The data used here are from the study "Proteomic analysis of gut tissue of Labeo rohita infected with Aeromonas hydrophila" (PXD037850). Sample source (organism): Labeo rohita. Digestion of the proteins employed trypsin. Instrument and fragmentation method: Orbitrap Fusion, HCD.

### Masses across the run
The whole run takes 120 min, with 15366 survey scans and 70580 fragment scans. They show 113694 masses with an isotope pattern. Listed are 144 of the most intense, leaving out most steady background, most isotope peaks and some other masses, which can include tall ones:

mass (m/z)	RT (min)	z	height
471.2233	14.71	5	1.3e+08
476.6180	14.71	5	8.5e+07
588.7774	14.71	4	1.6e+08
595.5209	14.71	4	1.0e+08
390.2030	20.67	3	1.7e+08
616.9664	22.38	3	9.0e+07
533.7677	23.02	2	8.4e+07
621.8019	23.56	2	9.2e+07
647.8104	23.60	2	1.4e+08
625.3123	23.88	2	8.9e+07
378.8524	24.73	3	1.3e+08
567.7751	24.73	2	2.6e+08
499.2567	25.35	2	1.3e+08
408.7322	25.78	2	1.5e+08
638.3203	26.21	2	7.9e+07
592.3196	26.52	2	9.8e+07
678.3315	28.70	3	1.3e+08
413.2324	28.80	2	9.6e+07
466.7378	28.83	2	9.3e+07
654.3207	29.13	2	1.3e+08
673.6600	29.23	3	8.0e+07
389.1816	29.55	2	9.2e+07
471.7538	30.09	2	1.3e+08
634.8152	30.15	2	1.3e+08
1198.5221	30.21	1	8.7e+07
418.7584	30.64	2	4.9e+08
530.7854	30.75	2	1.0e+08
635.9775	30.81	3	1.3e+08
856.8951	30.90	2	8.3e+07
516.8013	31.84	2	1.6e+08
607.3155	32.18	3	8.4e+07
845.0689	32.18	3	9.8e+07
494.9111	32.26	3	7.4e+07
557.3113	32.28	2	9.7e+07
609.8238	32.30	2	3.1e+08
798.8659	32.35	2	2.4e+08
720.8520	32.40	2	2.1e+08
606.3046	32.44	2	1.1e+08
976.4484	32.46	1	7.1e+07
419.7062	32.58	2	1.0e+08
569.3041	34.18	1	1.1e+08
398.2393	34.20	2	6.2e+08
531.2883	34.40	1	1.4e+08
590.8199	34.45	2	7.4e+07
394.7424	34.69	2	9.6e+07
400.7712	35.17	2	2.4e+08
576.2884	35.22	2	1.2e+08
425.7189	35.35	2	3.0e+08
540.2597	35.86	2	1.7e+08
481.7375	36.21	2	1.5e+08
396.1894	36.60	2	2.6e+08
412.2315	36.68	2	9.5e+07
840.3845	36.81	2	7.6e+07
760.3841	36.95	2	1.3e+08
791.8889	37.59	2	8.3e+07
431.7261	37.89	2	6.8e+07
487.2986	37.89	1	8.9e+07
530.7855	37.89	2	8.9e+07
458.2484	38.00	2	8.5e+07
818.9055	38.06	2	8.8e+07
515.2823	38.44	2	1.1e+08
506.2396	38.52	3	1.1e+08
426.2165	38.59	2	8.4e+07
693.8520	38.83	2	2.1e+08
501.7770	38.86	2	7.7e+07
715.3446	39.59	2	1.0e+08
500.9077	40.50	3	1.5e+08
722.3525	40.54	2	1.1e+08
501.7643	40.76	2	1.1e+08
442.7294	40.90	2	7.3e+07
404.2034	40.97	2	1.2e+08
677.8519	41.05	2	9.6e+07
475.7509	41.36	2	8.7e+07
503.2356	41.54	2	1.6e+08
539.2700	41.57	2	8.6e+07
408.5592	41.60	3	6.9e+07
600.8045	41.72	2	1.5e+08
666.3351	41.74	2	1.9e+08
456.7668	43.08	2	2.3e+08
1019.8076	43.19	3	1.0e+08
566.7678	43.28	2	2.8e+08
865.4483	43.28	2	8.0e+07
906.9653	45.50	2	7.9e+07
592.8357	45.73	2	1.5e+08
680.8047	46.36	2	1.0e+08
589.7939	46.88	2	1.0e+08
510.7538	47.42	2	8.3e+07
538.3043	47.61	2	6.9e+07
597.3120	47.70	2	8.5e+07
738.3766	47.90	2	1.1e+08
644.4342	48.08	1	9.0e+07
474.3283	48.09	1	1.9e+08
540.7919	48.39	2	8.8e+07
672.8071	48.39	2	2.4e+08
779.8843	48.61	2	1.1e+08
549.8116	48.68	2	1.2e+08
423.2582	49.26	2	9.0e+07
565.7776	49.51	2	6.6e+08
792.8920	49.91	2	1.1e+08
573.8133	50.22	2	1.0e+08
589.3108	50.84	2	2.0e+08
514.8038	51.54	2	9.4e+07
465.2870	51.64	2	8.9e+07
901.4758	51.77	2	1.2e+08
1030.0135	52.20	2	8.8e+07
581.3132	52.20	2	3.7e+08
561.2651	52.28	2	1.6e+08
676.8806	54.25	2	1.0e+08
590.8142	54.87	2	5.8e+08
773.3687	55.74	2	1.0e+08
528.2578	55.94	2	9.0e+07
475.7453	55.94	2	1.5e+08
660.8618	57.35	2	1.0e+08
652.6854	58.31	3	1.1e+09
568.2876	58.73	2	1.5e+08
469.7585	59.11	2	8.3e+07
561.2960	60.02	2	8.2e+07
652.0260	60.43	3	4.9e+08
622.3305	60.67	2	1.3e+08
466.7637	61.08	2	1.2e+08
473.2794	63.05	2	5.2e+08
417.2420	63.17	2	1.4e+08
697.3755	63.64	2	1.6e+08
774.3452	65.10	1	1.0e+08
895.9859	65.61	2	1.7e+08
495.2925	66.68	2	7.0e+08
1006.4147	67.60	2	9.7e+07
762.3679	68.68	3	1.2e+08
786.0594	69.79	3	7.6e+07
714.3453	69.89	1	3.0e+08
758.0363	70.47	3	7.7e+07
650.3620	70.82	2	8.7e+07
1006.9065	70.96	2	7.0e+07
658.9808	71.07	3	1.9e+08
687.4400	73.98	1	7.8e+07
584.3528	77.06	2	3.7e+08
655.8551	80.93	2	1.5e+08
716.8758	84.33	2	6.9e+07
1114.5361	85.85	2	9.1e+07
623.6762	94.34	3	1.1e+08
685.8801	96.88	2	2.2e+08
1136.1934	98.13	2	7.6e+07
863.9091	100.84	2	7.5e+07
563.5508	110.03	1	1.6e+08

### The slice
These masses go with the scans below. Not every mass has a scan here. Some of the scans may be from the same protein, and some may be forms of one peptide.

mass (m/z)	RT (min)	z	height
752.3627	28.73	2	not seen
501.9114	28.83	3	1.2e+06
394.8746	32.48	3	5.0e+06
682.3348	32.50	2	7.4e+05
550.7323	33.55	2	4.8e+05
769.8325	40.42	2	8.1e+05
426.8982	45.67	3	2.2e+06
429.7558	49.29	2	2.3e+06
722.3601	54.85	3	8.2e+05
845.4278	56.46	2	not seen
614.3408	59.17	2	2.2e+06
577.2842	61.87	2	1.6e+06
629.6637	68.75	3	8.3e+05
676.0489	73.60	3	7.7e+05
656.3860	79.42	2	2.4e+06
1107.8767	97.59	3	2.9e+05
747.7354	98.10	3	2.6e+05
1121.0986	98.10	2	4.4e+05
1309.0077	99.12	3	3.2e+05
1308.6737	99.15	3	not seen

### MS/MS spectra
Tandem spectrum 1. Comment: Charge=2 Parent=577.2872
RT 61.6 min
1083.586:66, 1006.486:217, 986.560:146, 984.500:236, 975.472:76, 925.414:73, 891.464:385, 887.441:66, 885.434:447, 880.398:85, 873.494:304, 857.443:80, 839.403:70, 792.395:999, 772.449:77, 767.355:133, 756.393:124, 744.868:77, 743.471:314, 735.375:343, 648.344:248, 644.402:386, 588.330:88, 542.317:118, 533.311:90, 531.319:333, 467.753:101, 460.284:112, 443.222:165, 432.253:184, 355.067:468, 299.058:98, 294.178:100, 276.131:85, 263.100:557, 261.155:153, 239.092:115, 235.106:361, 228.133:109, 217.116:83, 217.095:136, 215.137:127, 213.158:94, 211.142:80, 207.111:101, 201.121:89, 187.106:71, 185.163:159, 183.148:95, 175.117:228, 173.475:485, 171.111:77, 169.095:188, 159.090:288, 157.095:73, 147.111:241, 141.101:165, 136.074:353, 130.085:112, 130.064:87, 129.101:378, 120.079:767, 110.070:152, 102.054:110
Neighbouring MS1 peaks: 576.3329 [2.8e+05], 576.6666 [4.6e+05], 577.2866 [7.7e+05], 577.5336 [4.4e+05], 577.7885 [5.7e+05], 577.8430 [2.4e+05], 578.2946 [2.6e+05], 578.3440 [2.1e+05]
Possible sequences:
#1 FDVGSGMATIR - 99%
Source protein: Basement membrane-specific heparan sulfate proteoglycan core-like protein (ROHU_029862, A0A498LVR7)
Fragment ions: 120.08 immonium F | 175.12 y1 | 235.11 a2 | 263.10 b2 | 460.28 y4 | 648.34 y6 | 735.38 y7 | 792.40 y8 | 891.46 y9 | 1006.49 y10

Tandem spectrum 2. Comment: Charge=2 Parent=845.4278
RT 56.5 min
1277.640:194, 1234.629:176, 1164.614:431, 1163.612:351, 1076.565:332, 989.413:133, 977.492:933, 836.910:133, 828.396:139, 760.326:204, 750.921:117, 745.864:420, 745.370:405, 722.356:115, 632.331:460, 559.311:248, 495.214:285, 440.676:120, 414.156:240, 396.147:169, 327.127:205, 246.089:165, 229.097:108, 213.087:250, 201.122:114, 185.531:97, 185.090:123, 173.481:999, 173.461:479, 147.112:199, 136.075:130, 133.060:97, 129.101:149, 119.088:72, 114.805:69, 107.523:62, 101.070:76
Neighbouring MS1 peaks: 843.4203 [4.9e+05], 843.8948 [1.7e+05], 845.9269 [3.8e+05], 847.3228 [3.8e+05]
Possible sequences:
#1 ISPDNSVMTITNAQAK - 90%
Source protein: Basement membrane-specific heparan sulfate proteoglycan core-like protein (ROHU_029862, A0A498LVR7)
Fragment ions: 101.07 immonium Q | 129.10 y1-18 | 147.11 y1 | 201.12 b2 | 327.13 internal-PDN | 414.16 internal-SPDN | 632.33 y6 | 745.37 y14^2 | 836.91 precursor-17^2 | 977.49 y9 | 1076.57 y10 | 1163.61 y11 | 1164.61 y11+i | 1277.64 y12

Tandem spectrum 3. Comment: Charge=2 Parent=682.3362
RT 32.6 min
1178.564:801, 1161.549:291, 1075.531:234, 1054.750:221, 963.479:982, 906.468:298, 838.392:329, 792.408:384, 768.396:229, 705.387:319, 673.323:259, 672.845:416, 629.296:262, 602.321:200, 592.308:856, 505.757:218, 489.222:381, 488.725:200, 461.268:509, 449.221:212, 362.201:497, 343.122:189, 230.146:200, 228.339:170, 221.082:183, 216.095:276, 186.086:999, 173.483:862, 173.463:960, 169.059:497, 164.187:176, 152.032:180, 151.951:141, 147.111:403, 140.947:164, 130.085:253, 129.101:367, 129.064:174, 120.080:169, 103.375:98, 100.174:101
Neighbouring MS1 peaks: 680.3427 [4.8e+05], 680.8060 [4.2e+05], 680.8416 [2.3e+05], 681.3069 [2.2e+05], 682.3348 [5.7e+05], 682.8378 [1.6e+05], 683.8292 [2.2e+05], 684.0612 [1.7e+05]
Possible sequences:
#1 GQSQGNSIMVNTK - 99%
Source protein: Basement membrane-specific heparan sulfate proteoglycan core-like protein (ROHU_029862, A0A498LVR7)
Fragment ions: 129.10 y1-18 | 130.09 y1-17 | 147.11 y1 | 169.06 b2-17 | 186.09 b2 | 216.10 internal-QS | 230.15 y2-18 | 362.20 y3 | 461.27 y4 | 592.31 y5 | 673.32 precursor-18^2 | 705.39 y6 | 792.41 y7 | 906.47 y8 | 963.48 y9 | 1161.55 y11-17 | 1178.56 y11

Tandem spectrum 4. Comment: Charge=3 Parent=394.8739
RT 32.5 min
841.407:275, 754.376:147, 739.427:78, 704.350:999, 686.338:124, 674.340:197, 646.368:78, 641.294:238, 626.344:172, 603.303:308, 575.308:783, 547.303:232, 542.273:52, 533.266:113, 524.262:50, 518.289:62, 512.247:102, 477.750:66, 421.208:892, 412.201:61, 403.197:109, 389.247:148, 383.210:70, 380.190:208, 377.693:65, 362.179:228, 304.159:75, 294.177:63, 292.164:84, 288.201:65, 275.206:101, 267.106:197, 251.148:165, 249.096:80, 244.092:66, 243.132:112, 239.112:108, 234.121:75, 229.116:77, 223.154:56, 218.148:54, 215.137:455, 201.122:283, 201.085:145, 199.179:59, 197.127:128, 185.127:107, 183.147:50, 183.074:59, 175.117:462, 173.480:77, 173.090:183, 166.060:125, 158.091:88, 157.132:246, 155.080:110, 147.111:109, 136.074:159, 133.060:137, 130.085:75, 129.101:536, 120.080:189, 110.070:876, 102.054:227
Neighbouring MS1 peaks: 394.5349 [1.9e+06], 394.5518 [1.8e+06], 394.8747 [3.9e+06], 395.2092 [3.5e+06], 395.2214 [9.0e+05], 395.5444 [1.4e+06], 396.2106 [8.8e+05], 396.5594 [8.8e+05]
Possible sequences:
#1 VEIHEGETLR - 99%
Source protein: Basement membrane-specific heparan sulfate proteoglycan core-like protein (ROHU_029862, A0A498LVR7)
Fragment ions: 102.05 immonium E | 110.07 immonium H | 158.09 y1-17 | 175.12 y1 | 197.13 internal-TL-18 | 201.12 a2 | 215.14 internal-TL | 223.15 internal-IH-28 | 229.12 b2 | 239.11 internal-HE-28 | 243.13 internal-EI | 249.10 internal-HE-18 | 251.15 internal-IH | 267.11 internal-HE | 288.20 y2 | 362.18 internal-EIH-18 | 380.19 internal-EIH | 389.25 y3 | 412.20 y7-18^2 | 421.21 y7^2 | 477.75 y8^2 | 518.29 y4 | 533.27 y9-18^2 | 542.27 y9^2 | 575.31 y5 | 686.34 y6-18 | 704.35 y6 | 841.41 y7

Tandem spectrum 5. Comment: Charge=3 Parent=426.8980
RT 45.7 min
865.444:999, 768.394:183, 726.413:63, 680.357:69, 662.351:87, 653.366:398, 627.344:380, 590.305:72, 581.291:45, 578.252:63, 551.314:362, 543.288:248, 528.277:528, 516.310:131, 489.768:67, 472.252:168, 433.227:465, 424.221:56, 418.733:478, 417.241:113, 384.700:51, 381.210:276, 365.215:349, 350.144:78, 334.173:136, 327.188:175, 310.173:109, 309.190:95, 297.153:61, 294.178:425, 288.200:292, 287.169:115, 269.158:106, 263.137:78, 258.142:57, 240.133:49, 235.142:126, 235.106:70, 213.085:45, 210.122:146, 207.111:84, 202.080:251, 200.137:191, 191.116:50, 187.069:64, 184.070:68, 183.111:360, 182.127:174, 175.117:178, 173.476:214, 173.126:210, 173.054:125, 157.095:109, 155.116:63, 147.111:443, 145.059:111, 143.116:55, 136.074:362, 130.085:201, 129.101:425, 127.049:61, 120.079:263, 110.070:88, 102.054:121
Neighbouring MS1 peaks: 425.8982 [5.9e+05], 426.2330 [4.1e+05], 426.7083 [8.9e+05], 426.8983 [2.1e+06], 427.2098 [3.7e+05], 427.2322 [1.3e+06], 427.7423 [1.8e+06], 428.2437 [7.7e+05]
Possible sequences:
#1 VGGSLPDHVEIR - 99%
Source protein: Basement membrane-specific heparan sulfate proteoglycan core-like protein (ROHU_029862, A0A498LVR7)
Fragment ions: 102.05 immonium E | 110.07 immonium H | 129.10 a2 | 157.10 b2 | 175.12 y1 | 184.07 internal-GGS-18 | 202.08 internal-GGS | 240.13 internal-GSL-18 | 258.14 internal-GSL | 288.20 y2 | 327.19 y5^2 | 350.14 internal-PDH | 384.70 y6^2 | 417.24 y3 | 424.22 y7-18^2 | 433.23 y7^2 | 489.77 y8^2 | 516.31 y4 | 578.25 internal-PDHVE | 590.31 y11^2 | 653.37 y5 | 768.39 y6 | 865.44 y7
Probable co-eluting peptide: QVVYAFK, 2+, precursor 427.74. Ions: 147.11 y1 | 294.18 y2 | 365.22 y3 | 528.28 y4 | 627.34 y5 | 726.41 y6

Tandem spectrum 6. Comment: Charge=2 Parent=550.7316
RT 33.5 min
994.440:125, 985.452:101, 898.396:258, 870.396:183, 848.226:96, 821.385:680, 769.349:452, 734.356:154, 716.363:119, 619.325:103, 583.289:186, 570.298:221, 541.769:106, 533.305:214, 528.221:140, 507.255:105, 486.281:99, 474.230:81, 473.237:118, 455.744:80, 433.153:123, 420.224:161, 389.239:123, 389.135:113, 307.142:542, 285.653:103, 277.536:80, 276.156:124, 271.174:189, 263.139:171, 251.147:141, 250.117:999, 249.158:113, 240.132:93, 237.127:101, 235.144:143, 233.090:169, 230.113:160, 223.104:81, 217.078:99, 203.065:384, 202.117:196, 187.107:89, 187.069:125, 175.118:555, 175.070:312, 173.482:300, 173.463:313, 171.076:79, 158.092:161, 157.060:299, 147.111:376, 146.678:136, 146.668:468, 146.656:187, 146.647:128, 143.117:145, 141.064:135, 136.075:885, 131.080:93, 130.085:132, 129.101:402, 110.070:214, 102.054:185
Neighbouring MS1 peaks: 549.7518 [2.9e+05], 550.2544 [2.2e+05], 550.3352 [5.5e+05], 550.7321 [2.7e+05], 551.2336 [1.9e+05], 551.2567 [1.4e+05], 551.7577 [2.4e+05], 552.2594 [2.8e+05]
Possible sequences:
#1 SDEGEYIC[Carbamidomethyl]K - 99%
Source protein: Basement membrane-specific heparan sulfate proteoglycan core-like protein (ROHU_029862, A0A498LVR7)
Fragment ions: 102.05 immonium E | 129.10 y1-18 | 130.09 y1-17 | 136.08 immonium Y | 147.11 y1 | 175.07 a2 | 203.07 b2 | 307.14 y2 | 420.22 y3 | 583.29 y4 | 769.35 y6 | 898.40 y7

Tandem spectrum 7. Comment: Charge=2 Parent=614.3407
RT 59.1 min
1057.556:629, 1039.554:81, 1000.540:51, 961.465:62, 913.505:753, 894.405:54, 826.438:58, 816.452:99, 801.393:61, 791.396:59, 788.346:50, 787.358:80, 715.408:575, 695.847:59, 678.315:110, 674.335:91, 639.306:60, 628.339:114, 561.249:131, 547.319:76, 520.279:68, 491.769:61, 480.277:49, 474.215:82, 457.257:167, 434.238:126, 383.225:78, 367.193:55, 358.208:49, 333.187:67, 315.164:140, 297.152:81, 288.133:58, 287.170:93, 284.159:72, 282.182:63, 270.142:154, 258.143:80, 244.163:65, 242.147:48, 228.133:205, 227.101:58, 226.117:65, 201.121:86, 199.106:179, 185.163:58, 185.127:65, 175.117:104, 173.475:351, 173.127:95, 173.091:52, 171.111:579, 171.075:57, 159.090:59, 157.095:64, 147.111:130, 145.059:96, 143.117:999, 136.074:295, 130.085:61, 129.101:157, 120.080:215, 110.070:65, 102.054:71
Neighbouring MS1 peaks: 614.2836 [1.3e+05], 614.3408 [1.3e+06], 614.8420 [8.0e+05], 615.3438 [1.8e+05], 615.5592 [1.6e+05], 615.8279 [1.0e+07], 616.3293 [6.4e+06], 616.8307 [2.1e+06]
Possible sequences:
#1 AVGSPTPALTWK - 99%
Source protein: Basement membrane-specific heparan sulfate proteoglycan core-like protein (ROHU_029862, A0A498LVR7)
Fragment ions: 129.10 y1-18 | 130.09 y1-17 | 143.12 a2 | 145.06 internal-GS | 147.11 y1 | 157.10 internal-VG | 159.09 immonium W | 171.11 b2 | 185.13 internal-AL | 199.11 internal-PT | 228.13 b3 | 270.14 internal-TPA | 287.17 a4 | 288.13 internal-TW | 297.15 b4-18 | 315.16 b4 | 333.19 y2 | 358.21 y6^2 | 367.19 internal-PTPA | 383.23 internal-TPAL | 434.24 y3 | 457.26 y8^2 | 480.28 internal-PTPAL | 491.77 y9-18^2 | 520.28 y10-18^2 | 547.32 y4 | 715.41 y6 | 816.45 y7 | 913.51 y8 | 1000.54 y9 | 1039.55 y10-18 | 1057.56 y10

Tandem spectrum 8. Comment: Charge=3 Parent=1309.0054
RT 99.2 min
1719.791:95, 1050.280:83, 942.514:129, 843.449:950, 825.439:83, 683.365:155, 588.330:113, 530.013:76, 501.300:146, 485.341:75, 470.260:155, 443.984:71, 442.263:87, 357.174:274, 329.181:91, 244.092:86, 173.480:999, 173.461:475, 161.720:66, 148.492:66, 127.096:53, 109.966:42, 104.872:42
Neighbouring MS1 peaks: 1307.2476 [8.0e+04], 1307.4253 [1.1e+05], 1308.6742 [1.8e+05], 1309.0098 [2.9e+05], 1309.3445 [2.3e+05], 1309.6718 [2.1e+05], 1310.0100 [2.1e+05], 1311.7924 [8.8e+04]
Possible sequences:
#1 GGEIIPSGVTIQPSIASVMEGETLDLNC[Carbamidomethyl]IVPGTSPASVK isolated at M+1 - 60%
Source protein: Basement membrane-specific heparan sulfate proteoglycan core-like protein (ROHU_029862, A0A498LVR7), if the peptide is right
Fragment ions: 244.09 b3 | 329.18 a4 | 357.17 b4 | 442.26 a5 | 470.26 b5 | 501.30 y5 | 588.33 y6 | 825.44 y9-18 | 843.45 y9 | 942.51 y10

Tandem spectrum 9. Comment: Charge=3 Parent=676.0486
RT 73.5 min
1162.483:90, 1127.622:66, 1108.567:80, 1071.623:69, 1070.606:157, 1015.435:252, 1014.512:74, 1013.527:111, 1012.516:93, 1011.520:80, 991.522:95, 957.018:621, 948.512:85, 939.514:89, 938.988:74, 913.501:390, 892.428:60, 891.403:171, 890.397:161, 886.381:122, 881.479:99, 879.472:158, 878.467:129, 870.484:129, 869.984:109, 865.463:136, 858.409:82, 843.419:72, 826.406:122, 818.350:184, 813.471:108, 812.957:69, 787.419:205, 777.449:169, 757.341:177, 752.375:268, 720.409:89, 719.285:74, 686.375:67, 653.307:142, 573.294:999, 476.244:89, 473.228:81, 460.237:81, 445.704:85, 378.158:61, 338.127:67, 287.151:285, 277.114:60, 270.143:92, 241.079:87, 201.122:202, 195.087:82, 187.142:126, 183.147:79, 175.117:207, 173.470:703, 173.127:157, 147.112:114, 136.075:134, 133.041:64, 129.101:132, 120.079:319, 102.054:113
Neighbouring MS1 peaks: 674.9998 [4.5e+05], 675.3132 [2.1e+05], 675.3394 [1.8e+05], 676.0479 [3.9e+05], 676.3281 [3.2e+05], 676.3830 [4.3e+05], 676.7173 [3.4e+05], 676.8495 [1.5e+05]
Possible sequences:
#1 ISSNAVIRN[Deamidated]GLLTIPSVDR - 95%
Source protein: Basement membrane-specific heparan sulfate proteoglycan core-like protein (ROHU_029862, A0A498LVR7)
Fragment ions: 173.13 a2 | 175.12 y1 | 201.12 b2 | 270.14 b3-18 | 287.15 y5^2 | 473.23 b5 | 476.24 y4 | 573.29 y5 | 686.38 y6 | 777.45 y14^2 | 787.42 y7 | 812.96 y15^2 | 869.98 y16^2 | 870.48 y16^2+i | 913.50 y17^2 | 948.51 y18-17^2 | 957.02 y18^2 | 1013.53 b10 | 1070.61 y10

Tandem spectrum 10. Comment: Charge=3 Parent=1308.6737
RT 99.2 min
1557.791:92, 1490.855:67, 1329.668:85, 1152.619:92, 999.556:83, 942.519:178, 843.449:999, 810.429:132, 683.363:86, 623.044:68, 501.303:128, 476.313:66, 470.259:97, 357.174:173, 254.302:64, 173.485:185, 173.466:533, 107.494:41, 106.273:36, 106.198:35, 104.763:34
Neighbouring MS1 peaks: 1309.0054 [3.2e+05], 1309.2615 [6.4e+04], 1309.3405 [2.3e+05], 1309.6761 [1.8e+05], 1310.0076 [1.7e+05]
Possible sequences:
#1 GGEIIPSGVTIQPSIASVMEGETLDLNC[Carbamidomethyl]IVPGTSPASVK - 60%
Source protein: Basement membrane-specific heparan sulfate proteoglycan core-like protein (ROHU_029862, A0A498LVR7), if the peptide is right
Fragment ions: 357.17 b4 | 470.26 b5 | 501.30 y5 | 810.43 b9 | 843.45 y9 | 942.52 y10 | 1152.62 b12 | 1329.67 y13 | 1557.79 y15

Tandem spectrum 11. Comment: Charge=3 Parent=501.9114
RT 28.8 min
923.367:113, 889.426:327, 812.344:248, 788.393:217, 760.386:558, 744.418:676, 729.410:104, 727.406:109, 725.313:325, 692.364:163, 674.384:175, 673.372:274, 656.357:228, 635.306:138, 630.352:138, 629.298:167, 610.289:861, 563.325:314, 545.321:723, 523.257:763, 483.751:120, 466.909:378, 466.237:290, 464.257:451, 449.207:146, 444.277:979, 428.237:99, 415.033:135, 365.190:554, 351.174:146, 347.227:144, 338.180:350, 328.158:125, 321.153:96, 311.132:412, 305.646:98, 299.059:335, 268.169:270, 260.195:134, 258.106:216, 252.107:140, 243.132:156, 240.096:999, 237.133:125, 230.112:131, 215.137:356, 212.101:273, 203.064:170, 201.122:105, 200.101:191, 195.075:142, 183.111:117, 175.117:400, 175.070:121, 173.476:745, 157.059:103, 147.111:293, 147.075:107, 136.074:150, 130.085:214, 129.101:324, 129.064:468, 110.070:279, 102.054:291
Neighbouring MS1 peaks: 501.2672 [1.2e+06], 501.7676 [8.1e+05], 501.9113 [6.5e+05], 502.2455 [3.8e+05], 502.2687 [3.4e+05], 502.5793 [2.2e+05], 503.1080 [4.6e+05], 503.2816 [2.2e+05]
Possible sequences:
#1 INHVVESDSGQYR - 99%
Source protein: Basement membrane-specific heparan sulfate proteoglycan core-like protein (ROHU_029862, A0A498LVR7)
Fragment ions: 102.05 immonium E | 110.07 immonium H | 136.07 immonium Y | 175.12 y1 | 305.65 y5^2 | 321.15 y2-17 | 338.18 y2 | 351.17 internal-NHV | 365.19 b3 | 449.21 y3-17 | 464.26 b4 | 466.24 y3 | 523.26 y4 | 563.33 b5 | 610.29 y5 | 692.36 b6 | 725.31 y6 | 812.34 y7
Probable co-eluting peptide: EQAQTPSLK, 2+, precursor 501.27. Ions: 147.11 y1 | 258.11 b2 | 260.20 y2 | 347.23 y3 | 444.28 y4 | 545.32 y5 | 744.42 y7

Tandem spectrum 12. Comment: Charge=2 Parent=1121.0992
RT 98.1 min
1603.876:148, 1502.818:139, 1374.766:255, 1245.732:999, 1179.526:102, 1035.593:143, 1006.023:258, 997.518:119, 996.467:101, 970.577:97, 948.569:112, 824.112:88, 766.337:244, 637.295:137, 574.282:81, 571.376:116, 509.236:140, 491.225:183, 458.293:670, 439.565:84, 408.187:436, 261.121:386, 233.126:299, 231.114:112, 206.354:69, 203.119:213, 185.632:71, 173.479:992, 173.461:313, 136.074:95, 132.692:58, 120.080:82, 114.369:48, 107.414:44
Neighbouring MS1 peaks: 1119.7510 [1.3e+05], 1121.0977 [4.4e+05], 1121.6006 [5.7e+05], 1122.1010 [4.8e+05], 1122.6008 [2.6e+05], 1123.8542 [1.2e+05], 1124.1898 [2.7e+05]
Possible sequences:
#1 VMPYFTQEPLSYLTLPTIK - 99%
Source protein: Basement membrane-specific heparan sulfate proteoglycan core-like protein (ROHU_029862, A0A498LVR7)
Fragment ions: 120.08 immonium F | 136.07 immonium Y | 203.12 a2 | 231.11 b2 | 233.13 internal-PY-28 | 261.12 internal-PY | 408.19 internal-PYF | 458.29 y4 | 491.23 b4 | 509.24 internal-PYFT | 571.38 y5 | 637.30 internal-PYFTQ | 766.34 internal-PYFTQE | 948.57 y8 | 997.52 y17-17^2 | 1006.02 y17^2 | 1035.59 y9 | 1245.73 y11 | 1374.77 y12 | 1502.82 y13 | 1603.88 y14

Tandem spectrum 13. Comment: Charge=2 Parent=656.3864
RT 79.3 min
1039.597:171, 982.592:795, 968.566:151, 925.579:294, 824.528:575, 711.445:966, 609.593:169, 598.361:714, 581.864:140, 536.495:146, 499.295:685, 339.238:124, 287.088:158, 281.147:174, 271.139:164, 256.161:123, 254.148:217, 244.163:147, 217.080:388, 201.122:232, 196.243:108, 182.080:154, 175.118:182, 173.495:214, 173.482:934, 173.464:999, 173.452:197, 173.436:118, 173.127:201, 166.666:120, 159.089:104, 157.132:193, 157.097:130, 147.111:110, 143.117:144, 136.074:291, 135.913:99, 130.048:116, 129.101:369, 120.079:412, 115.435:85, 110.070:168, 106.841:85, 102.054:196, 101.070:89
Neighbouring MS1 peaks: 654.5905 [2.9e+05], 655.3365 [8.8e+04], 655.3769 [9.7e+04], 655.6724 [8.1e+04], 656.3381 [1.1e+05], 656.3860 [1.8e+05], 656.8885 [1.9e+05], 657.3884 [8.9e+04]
Possible sequences:
#1 TDIGTLIVPNIR - 99%
Source protein: Basement membrane-specific heparan sulfate proteoglycan core-like protein (ROHU_029862, A0A498LVR7)
Fragment ions: 175.12 y1 | 217.08 b2 | 499.30 y4 | 598.36 y5 | 711.45 y6 | 824.53 y7 | 925.58 y8 | 982.59 y9

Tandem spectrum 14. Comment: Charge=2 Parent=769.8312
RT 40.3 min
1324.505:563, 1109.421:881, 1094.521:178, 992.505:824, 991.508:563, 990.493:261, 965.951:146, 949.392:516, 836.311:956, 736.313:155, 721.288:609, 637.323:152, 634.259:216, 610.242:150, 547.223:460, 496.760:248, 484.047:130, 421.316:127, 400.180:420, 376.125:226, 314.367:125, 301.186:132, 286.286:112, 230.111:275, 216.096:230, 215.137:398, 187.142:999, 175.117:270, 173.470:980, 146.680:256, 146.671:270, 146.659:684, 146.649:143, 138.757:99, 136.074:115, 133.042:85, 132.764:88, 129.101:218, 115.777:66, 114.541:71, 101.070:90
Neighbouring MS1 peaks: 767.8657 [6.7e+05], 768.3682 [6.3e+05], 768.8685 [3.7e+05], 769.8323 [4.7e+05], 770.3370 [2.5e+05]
Possible sequences:
#1 TISQC[Carbamidomethyl]IDSSPC[Carbamidomethyl]DR - 99%
Source protein: Basement membrane-specific heparan sulfate proteoglycan core-like protein (ROHU_029862, A0A498LVR7)
Fragment ions: 101.07 immonium Q | 133.04 immonium C(cam) | 175.12 y1 | 187.14 a2 | 215.14 b2 | 216.10 internal-SQ | 376.13 internal-SQC[Carbamidomethyl] | 547.22 y4 | 610.24 y10-18^2 | 634.26 y5 | 721.29 y6 | 836.31 y7 | 949.39 y8 | 1109.42 y9 | 1324.51 y11

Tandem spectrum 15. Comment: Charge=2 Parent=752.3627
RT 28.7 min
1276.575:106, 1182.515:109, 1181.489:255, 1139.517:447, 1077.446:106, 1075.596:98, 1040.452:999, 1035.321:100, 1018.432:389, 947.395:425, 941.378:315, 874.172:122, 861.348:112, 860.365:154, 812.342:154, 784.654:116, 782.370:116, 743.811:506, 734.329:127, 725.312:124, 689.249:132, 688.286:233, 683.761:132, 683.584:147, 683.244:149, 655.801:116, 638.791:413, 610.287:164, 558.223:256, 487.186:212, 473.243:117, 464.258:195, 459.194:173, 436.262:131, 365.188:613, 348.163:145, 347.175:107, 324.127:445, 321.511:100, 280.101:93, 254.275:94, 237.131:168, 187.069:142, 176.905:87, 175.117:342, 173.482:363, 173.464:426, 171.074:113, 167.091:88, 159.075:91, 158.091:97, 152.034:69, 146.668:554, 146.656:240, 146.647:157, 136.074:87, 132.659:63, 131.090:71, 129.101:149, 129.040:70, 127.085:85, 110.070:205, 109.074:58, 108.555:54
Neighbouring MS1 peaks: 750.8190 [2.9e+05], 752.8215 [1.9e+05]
The same neutral mass as scan 11, at another charge and at about the same time. Shared peaks include scan 11's b3, b4, y1, y5, y6 and y7.
Possible sequences:
#1 INHVVESDSGQYR - 99%
Source protein: Basement membrane-specific heparan sulfate proteoglycan core-like protein (ROHU_029862, A0A498LVR7)
Fragment ions: 110.07 immonium H | 136.07 immonium Y | 158.09 y1-17 | 175.12 y1 | 347.18 b3-18 | 348.16 b3-17 | 365.19 b3 | 436.26 a4 | 464.26 b4 | 610.29 y5 | 638.79 y11^2 | 725.31 y6 | 812.34 y7 | 941.38 y8 | 1040.45 y9 | 1139.52 y10 | 1276.58 y11

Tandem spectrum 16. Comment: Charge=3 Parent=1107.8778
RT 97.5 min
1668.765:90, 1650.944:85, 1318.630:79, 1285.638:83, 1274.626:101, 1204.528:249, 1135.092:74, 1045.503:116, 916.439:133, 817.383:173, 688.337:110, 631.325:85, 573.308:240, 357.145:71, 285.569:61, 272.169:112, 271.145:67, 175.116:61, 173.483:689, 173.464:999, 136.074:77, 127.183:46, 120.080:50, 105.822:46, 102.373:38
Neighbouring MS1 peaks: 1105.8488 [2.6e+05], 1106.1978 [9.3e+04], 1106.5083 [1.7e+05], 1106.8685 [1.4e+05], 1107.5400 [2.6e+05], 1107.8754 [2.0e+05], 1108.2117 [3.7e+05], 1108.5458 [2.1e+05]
Possible sequences:
#1 VLGTQLQILQASADDTGEYIC[Carbamidomethyl]QVEDGPFPR isolated at M+1 - 60%
Source protein: Basement membrane-specific heparan sulfate proteoglycan core-like protein (ROHU_029862, A0A498LVR7), if the peptide is right
Fragment ions: 120.08 immonium F | 136.07 immonium Y | 175.12 y1 | 272.17 y2 | 573.31 y5 | 688.34 y6 | 817.38 y7 | 916.44 y8 | 1204.53 y10

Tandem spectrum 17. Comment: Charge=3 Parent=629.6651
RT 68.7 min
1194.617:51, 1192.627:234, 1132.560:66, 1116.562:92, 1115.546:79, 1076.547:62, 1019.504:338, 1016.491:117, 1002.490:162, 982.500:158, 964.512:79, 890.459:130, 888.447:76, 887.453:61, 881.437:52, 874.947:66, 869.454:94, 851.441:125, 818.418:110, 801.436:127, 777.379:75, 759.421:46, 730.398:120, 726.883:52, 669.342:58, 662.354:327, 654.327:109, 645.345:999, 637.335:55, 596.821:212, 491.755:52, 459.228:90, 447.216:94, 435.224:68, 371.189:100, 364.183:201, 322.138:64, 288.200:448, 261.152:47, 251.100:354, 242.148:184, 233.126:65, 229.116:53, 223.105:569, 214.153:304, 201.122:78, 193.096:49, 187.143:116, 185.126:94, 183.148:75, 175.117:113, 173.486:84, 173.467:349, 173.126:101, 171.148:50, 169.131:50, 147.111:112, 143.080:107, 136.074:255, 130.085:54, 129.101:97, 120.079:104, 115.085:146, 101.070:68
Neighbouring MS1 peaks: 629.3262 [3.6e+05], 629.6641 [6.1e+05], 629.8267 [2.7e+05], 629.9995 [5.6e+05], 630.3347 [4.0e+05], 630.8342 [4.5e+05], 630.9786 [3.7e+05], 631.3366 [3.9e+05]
Possible sequences:
#1 SYIAYPPLTNIHNDLR - 99%
Source protein: Basement membrane-specific heparan sulfate proteoglycan core-like protein (ROHU_029862, A0A498LVR7)
Fragment ions: 136.07 immonium Y | 175.12 y1 | 185.13 internal-IA | 201.12 internal-DL-28 | 223.11 a2 | 229.12 internal-DL | 251.10 b2 | 288.20 y2 | 364.18 b3 | 435.22 b4 | 491.76 y8^2 | 596.82 y10^2 | 645.35 y11^2 | 654.33 y5 | 726.88 y12^2 | 887.45 b8-18 | 982.50 y8 | 1192.63 y10

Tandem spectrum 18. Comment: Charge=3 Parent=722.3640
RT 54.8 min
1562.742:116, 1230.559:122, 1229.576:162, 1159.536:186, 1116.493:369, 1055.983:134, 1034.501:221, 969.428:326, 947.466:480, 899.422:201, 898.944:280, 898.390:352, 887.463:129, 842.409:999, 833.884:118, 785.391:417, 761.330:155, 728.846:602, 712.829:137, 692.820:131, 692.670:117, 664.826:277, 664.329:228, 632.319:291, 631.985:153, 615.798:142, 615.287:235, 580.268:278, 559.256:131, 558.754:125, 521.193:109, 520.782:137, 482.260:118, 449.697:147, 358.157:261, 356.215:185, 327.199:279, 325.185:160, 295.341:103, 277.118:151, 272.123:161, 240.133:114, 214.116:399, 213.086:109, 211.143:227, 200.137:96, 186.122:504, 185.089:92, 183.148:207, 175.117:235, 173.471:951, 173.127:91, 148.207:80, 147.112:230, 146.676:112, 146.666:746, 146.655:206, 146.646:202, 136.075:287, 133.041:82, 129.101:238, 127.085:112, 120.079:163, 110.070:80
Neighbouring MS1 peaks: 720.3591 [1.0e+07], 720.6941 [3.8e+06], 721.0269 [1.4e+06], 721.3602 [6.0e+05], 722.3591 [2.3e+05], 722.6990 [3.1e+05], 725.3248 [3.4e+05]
Possible sequences:
#1 VGDPINLEC[Carbamidomethyl]QAAGEPRPSVR - 90%
Source protein: Basement membrane-specific heparan sulfate proteoglycan core-like protein (ROHU_029862, A0A498LVR7)
Fragment ions: 129.10 a2 | 133.04 immonium C(cam) | 175.12 y1 | 272.12 b3 | 325.19 internal-PIN | 356.22 y6^2 | 482.26 b5 | 631.99 y17^3 | 632.32 y17^3+i | 664.33 y12^2 | 664.83 y12^2+i | 728.85 y13^2 | 785.39 y14^2 | 833.88 y15-17^2 | 842.41 y15^2 | 898.94 y16^2 | 947.47 y17^2

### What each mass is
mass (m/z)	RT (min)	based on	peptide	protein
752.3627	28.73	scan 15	INHVVESDSGQYR	Basement membrane-specific heparan sulfate proteoglycan core-like protein (A0A498LVR7)
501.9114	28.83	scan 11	INHVVESDSGQYR	Basement membrane-specific heparan sulfate proteoglycan core-like protein (A0A498LVR7)
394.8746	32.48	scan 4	VEIHEGETLR	Basement membrane-specific heparan sulfate proteoglycan core-like protein (A0A498LVR7)
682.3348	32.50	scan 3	GQSQGNSIMVNTK	Basement membrane-specific heparan sulfate proteoglycan core-like protein (A0A498LVR7)
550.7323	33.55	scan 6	SDEGEYIC[Carbamidomethyl]K	Basement membrane-specific heparan sulfate proteoglycan core-like protein (A0A498LVR7)
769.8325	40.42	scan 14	TISQC[Carbamidomethyl]IDSSPC[Carbamidomethyl]DR	Basement membrane-specific heparan sulfate proteoglycan core-like protein (A0A498LVR7)
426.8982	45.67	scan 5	VGGSLPDHVEIR	Basement membrane-specific heparan sulfate proteoglycan core-like protein (A0A498LVR7)
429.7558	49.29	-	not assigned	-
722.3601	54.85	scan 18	VGDPINLEC[Carbamidomethyl]QAAGEPRPSVR	Basement membrane-specific heparan sulfate proteoglycan core-like protein (A0A498LVR7)
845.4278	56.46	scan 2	ISPDNSVMTITNAQAK	Basement membrane-specific heparan sulfate proteoglycan core-like protein (A0A498LVR7)
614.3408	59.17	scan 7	AVGSPTPALTWK	Basement membrane-specific heparan sulfate proteoglycan core-like protein (A0A498LVR7)
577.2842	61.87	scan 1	FDVGSGMATIR	Basement membrane-specific heparan sulfate proteoglycan core-like protein (A0A498LVR7)
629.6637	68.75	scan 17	SYIAYPPLTNIHNDLR	Basement membrane-specific heparan sulfate proteoglycan core-like protein (A0A498LVR7)
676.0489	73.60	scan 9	ISSNAVIRN[Deamidated]GLLTIPSVDR	Basement membrane-specific heparan sulfate proteoglycan core-like protein (A0A498LVR7)
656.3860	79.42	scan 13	TDIGTLIVPNIR	Basement membrane-specific heparan sulfate proteoglycan core-like protein (A0A498LVR7)
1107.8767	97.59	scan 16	VLGTQLQILQASADDTGEYIC[Carbamidomethyl]QVEDGPFPR isolated at M+1 (uncertain)	Basement membrane-specific heparan sulfate proteoglycan core-like protein (A0A498LVR7), if the peptide is right
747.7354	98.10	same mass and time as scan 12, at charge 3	VMPYFTQEPLSYLTLPTIK	Basement membrane-specific heparan sulfate proteoglycan core-like protein (A0A498LVR7)
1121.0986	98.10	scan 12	VMPYFTQEPLSYLTLPTIK	Basement membrane-specific heparan sulfate proteoglycan core-like protein (A0A498LVR7)
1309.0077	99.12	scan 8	GGEIIPSGVTIQPSIASVMEGETLDLNC[Carbamidomethyl]IVPGTSPASVK isolated at M+1 (uncertain)	Basement membrane-specific heparan sulfate proteoglycan core-like protein (A0A498LVR7), if the peptide is right
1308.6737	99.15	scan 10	GGEIIPSGVTIQPSIASVMEGETLDLNC[Carbamidomethyl]IVPGTSPASVK (uncertain)	Basement membrane-specific heparan sulfate proteoglycan core-like protein (A0A498LVR7), if the peptide is right

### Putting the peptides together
- Scans 1, 2, 3, 4, 5, 6, 7, 9, 11, 12, 13, 14, 15, 17 and 18: 14 peptides of Basement membrane-specific heparan sulfate proteoglycan core-like protein (ROHU_029862, A0A498LVR7). These scans cover residues 1818-1845, 1880-1889, 1894-1905, 1946-1957, 2084-2099, 2141-2160, 2525-2536, 2542-2554, 2663-2681, 2729-2739, 2930-2945, 3091-3103 and 3241-3253 of its 4480 residues. Scans 8, 10 and 16 may belong here too.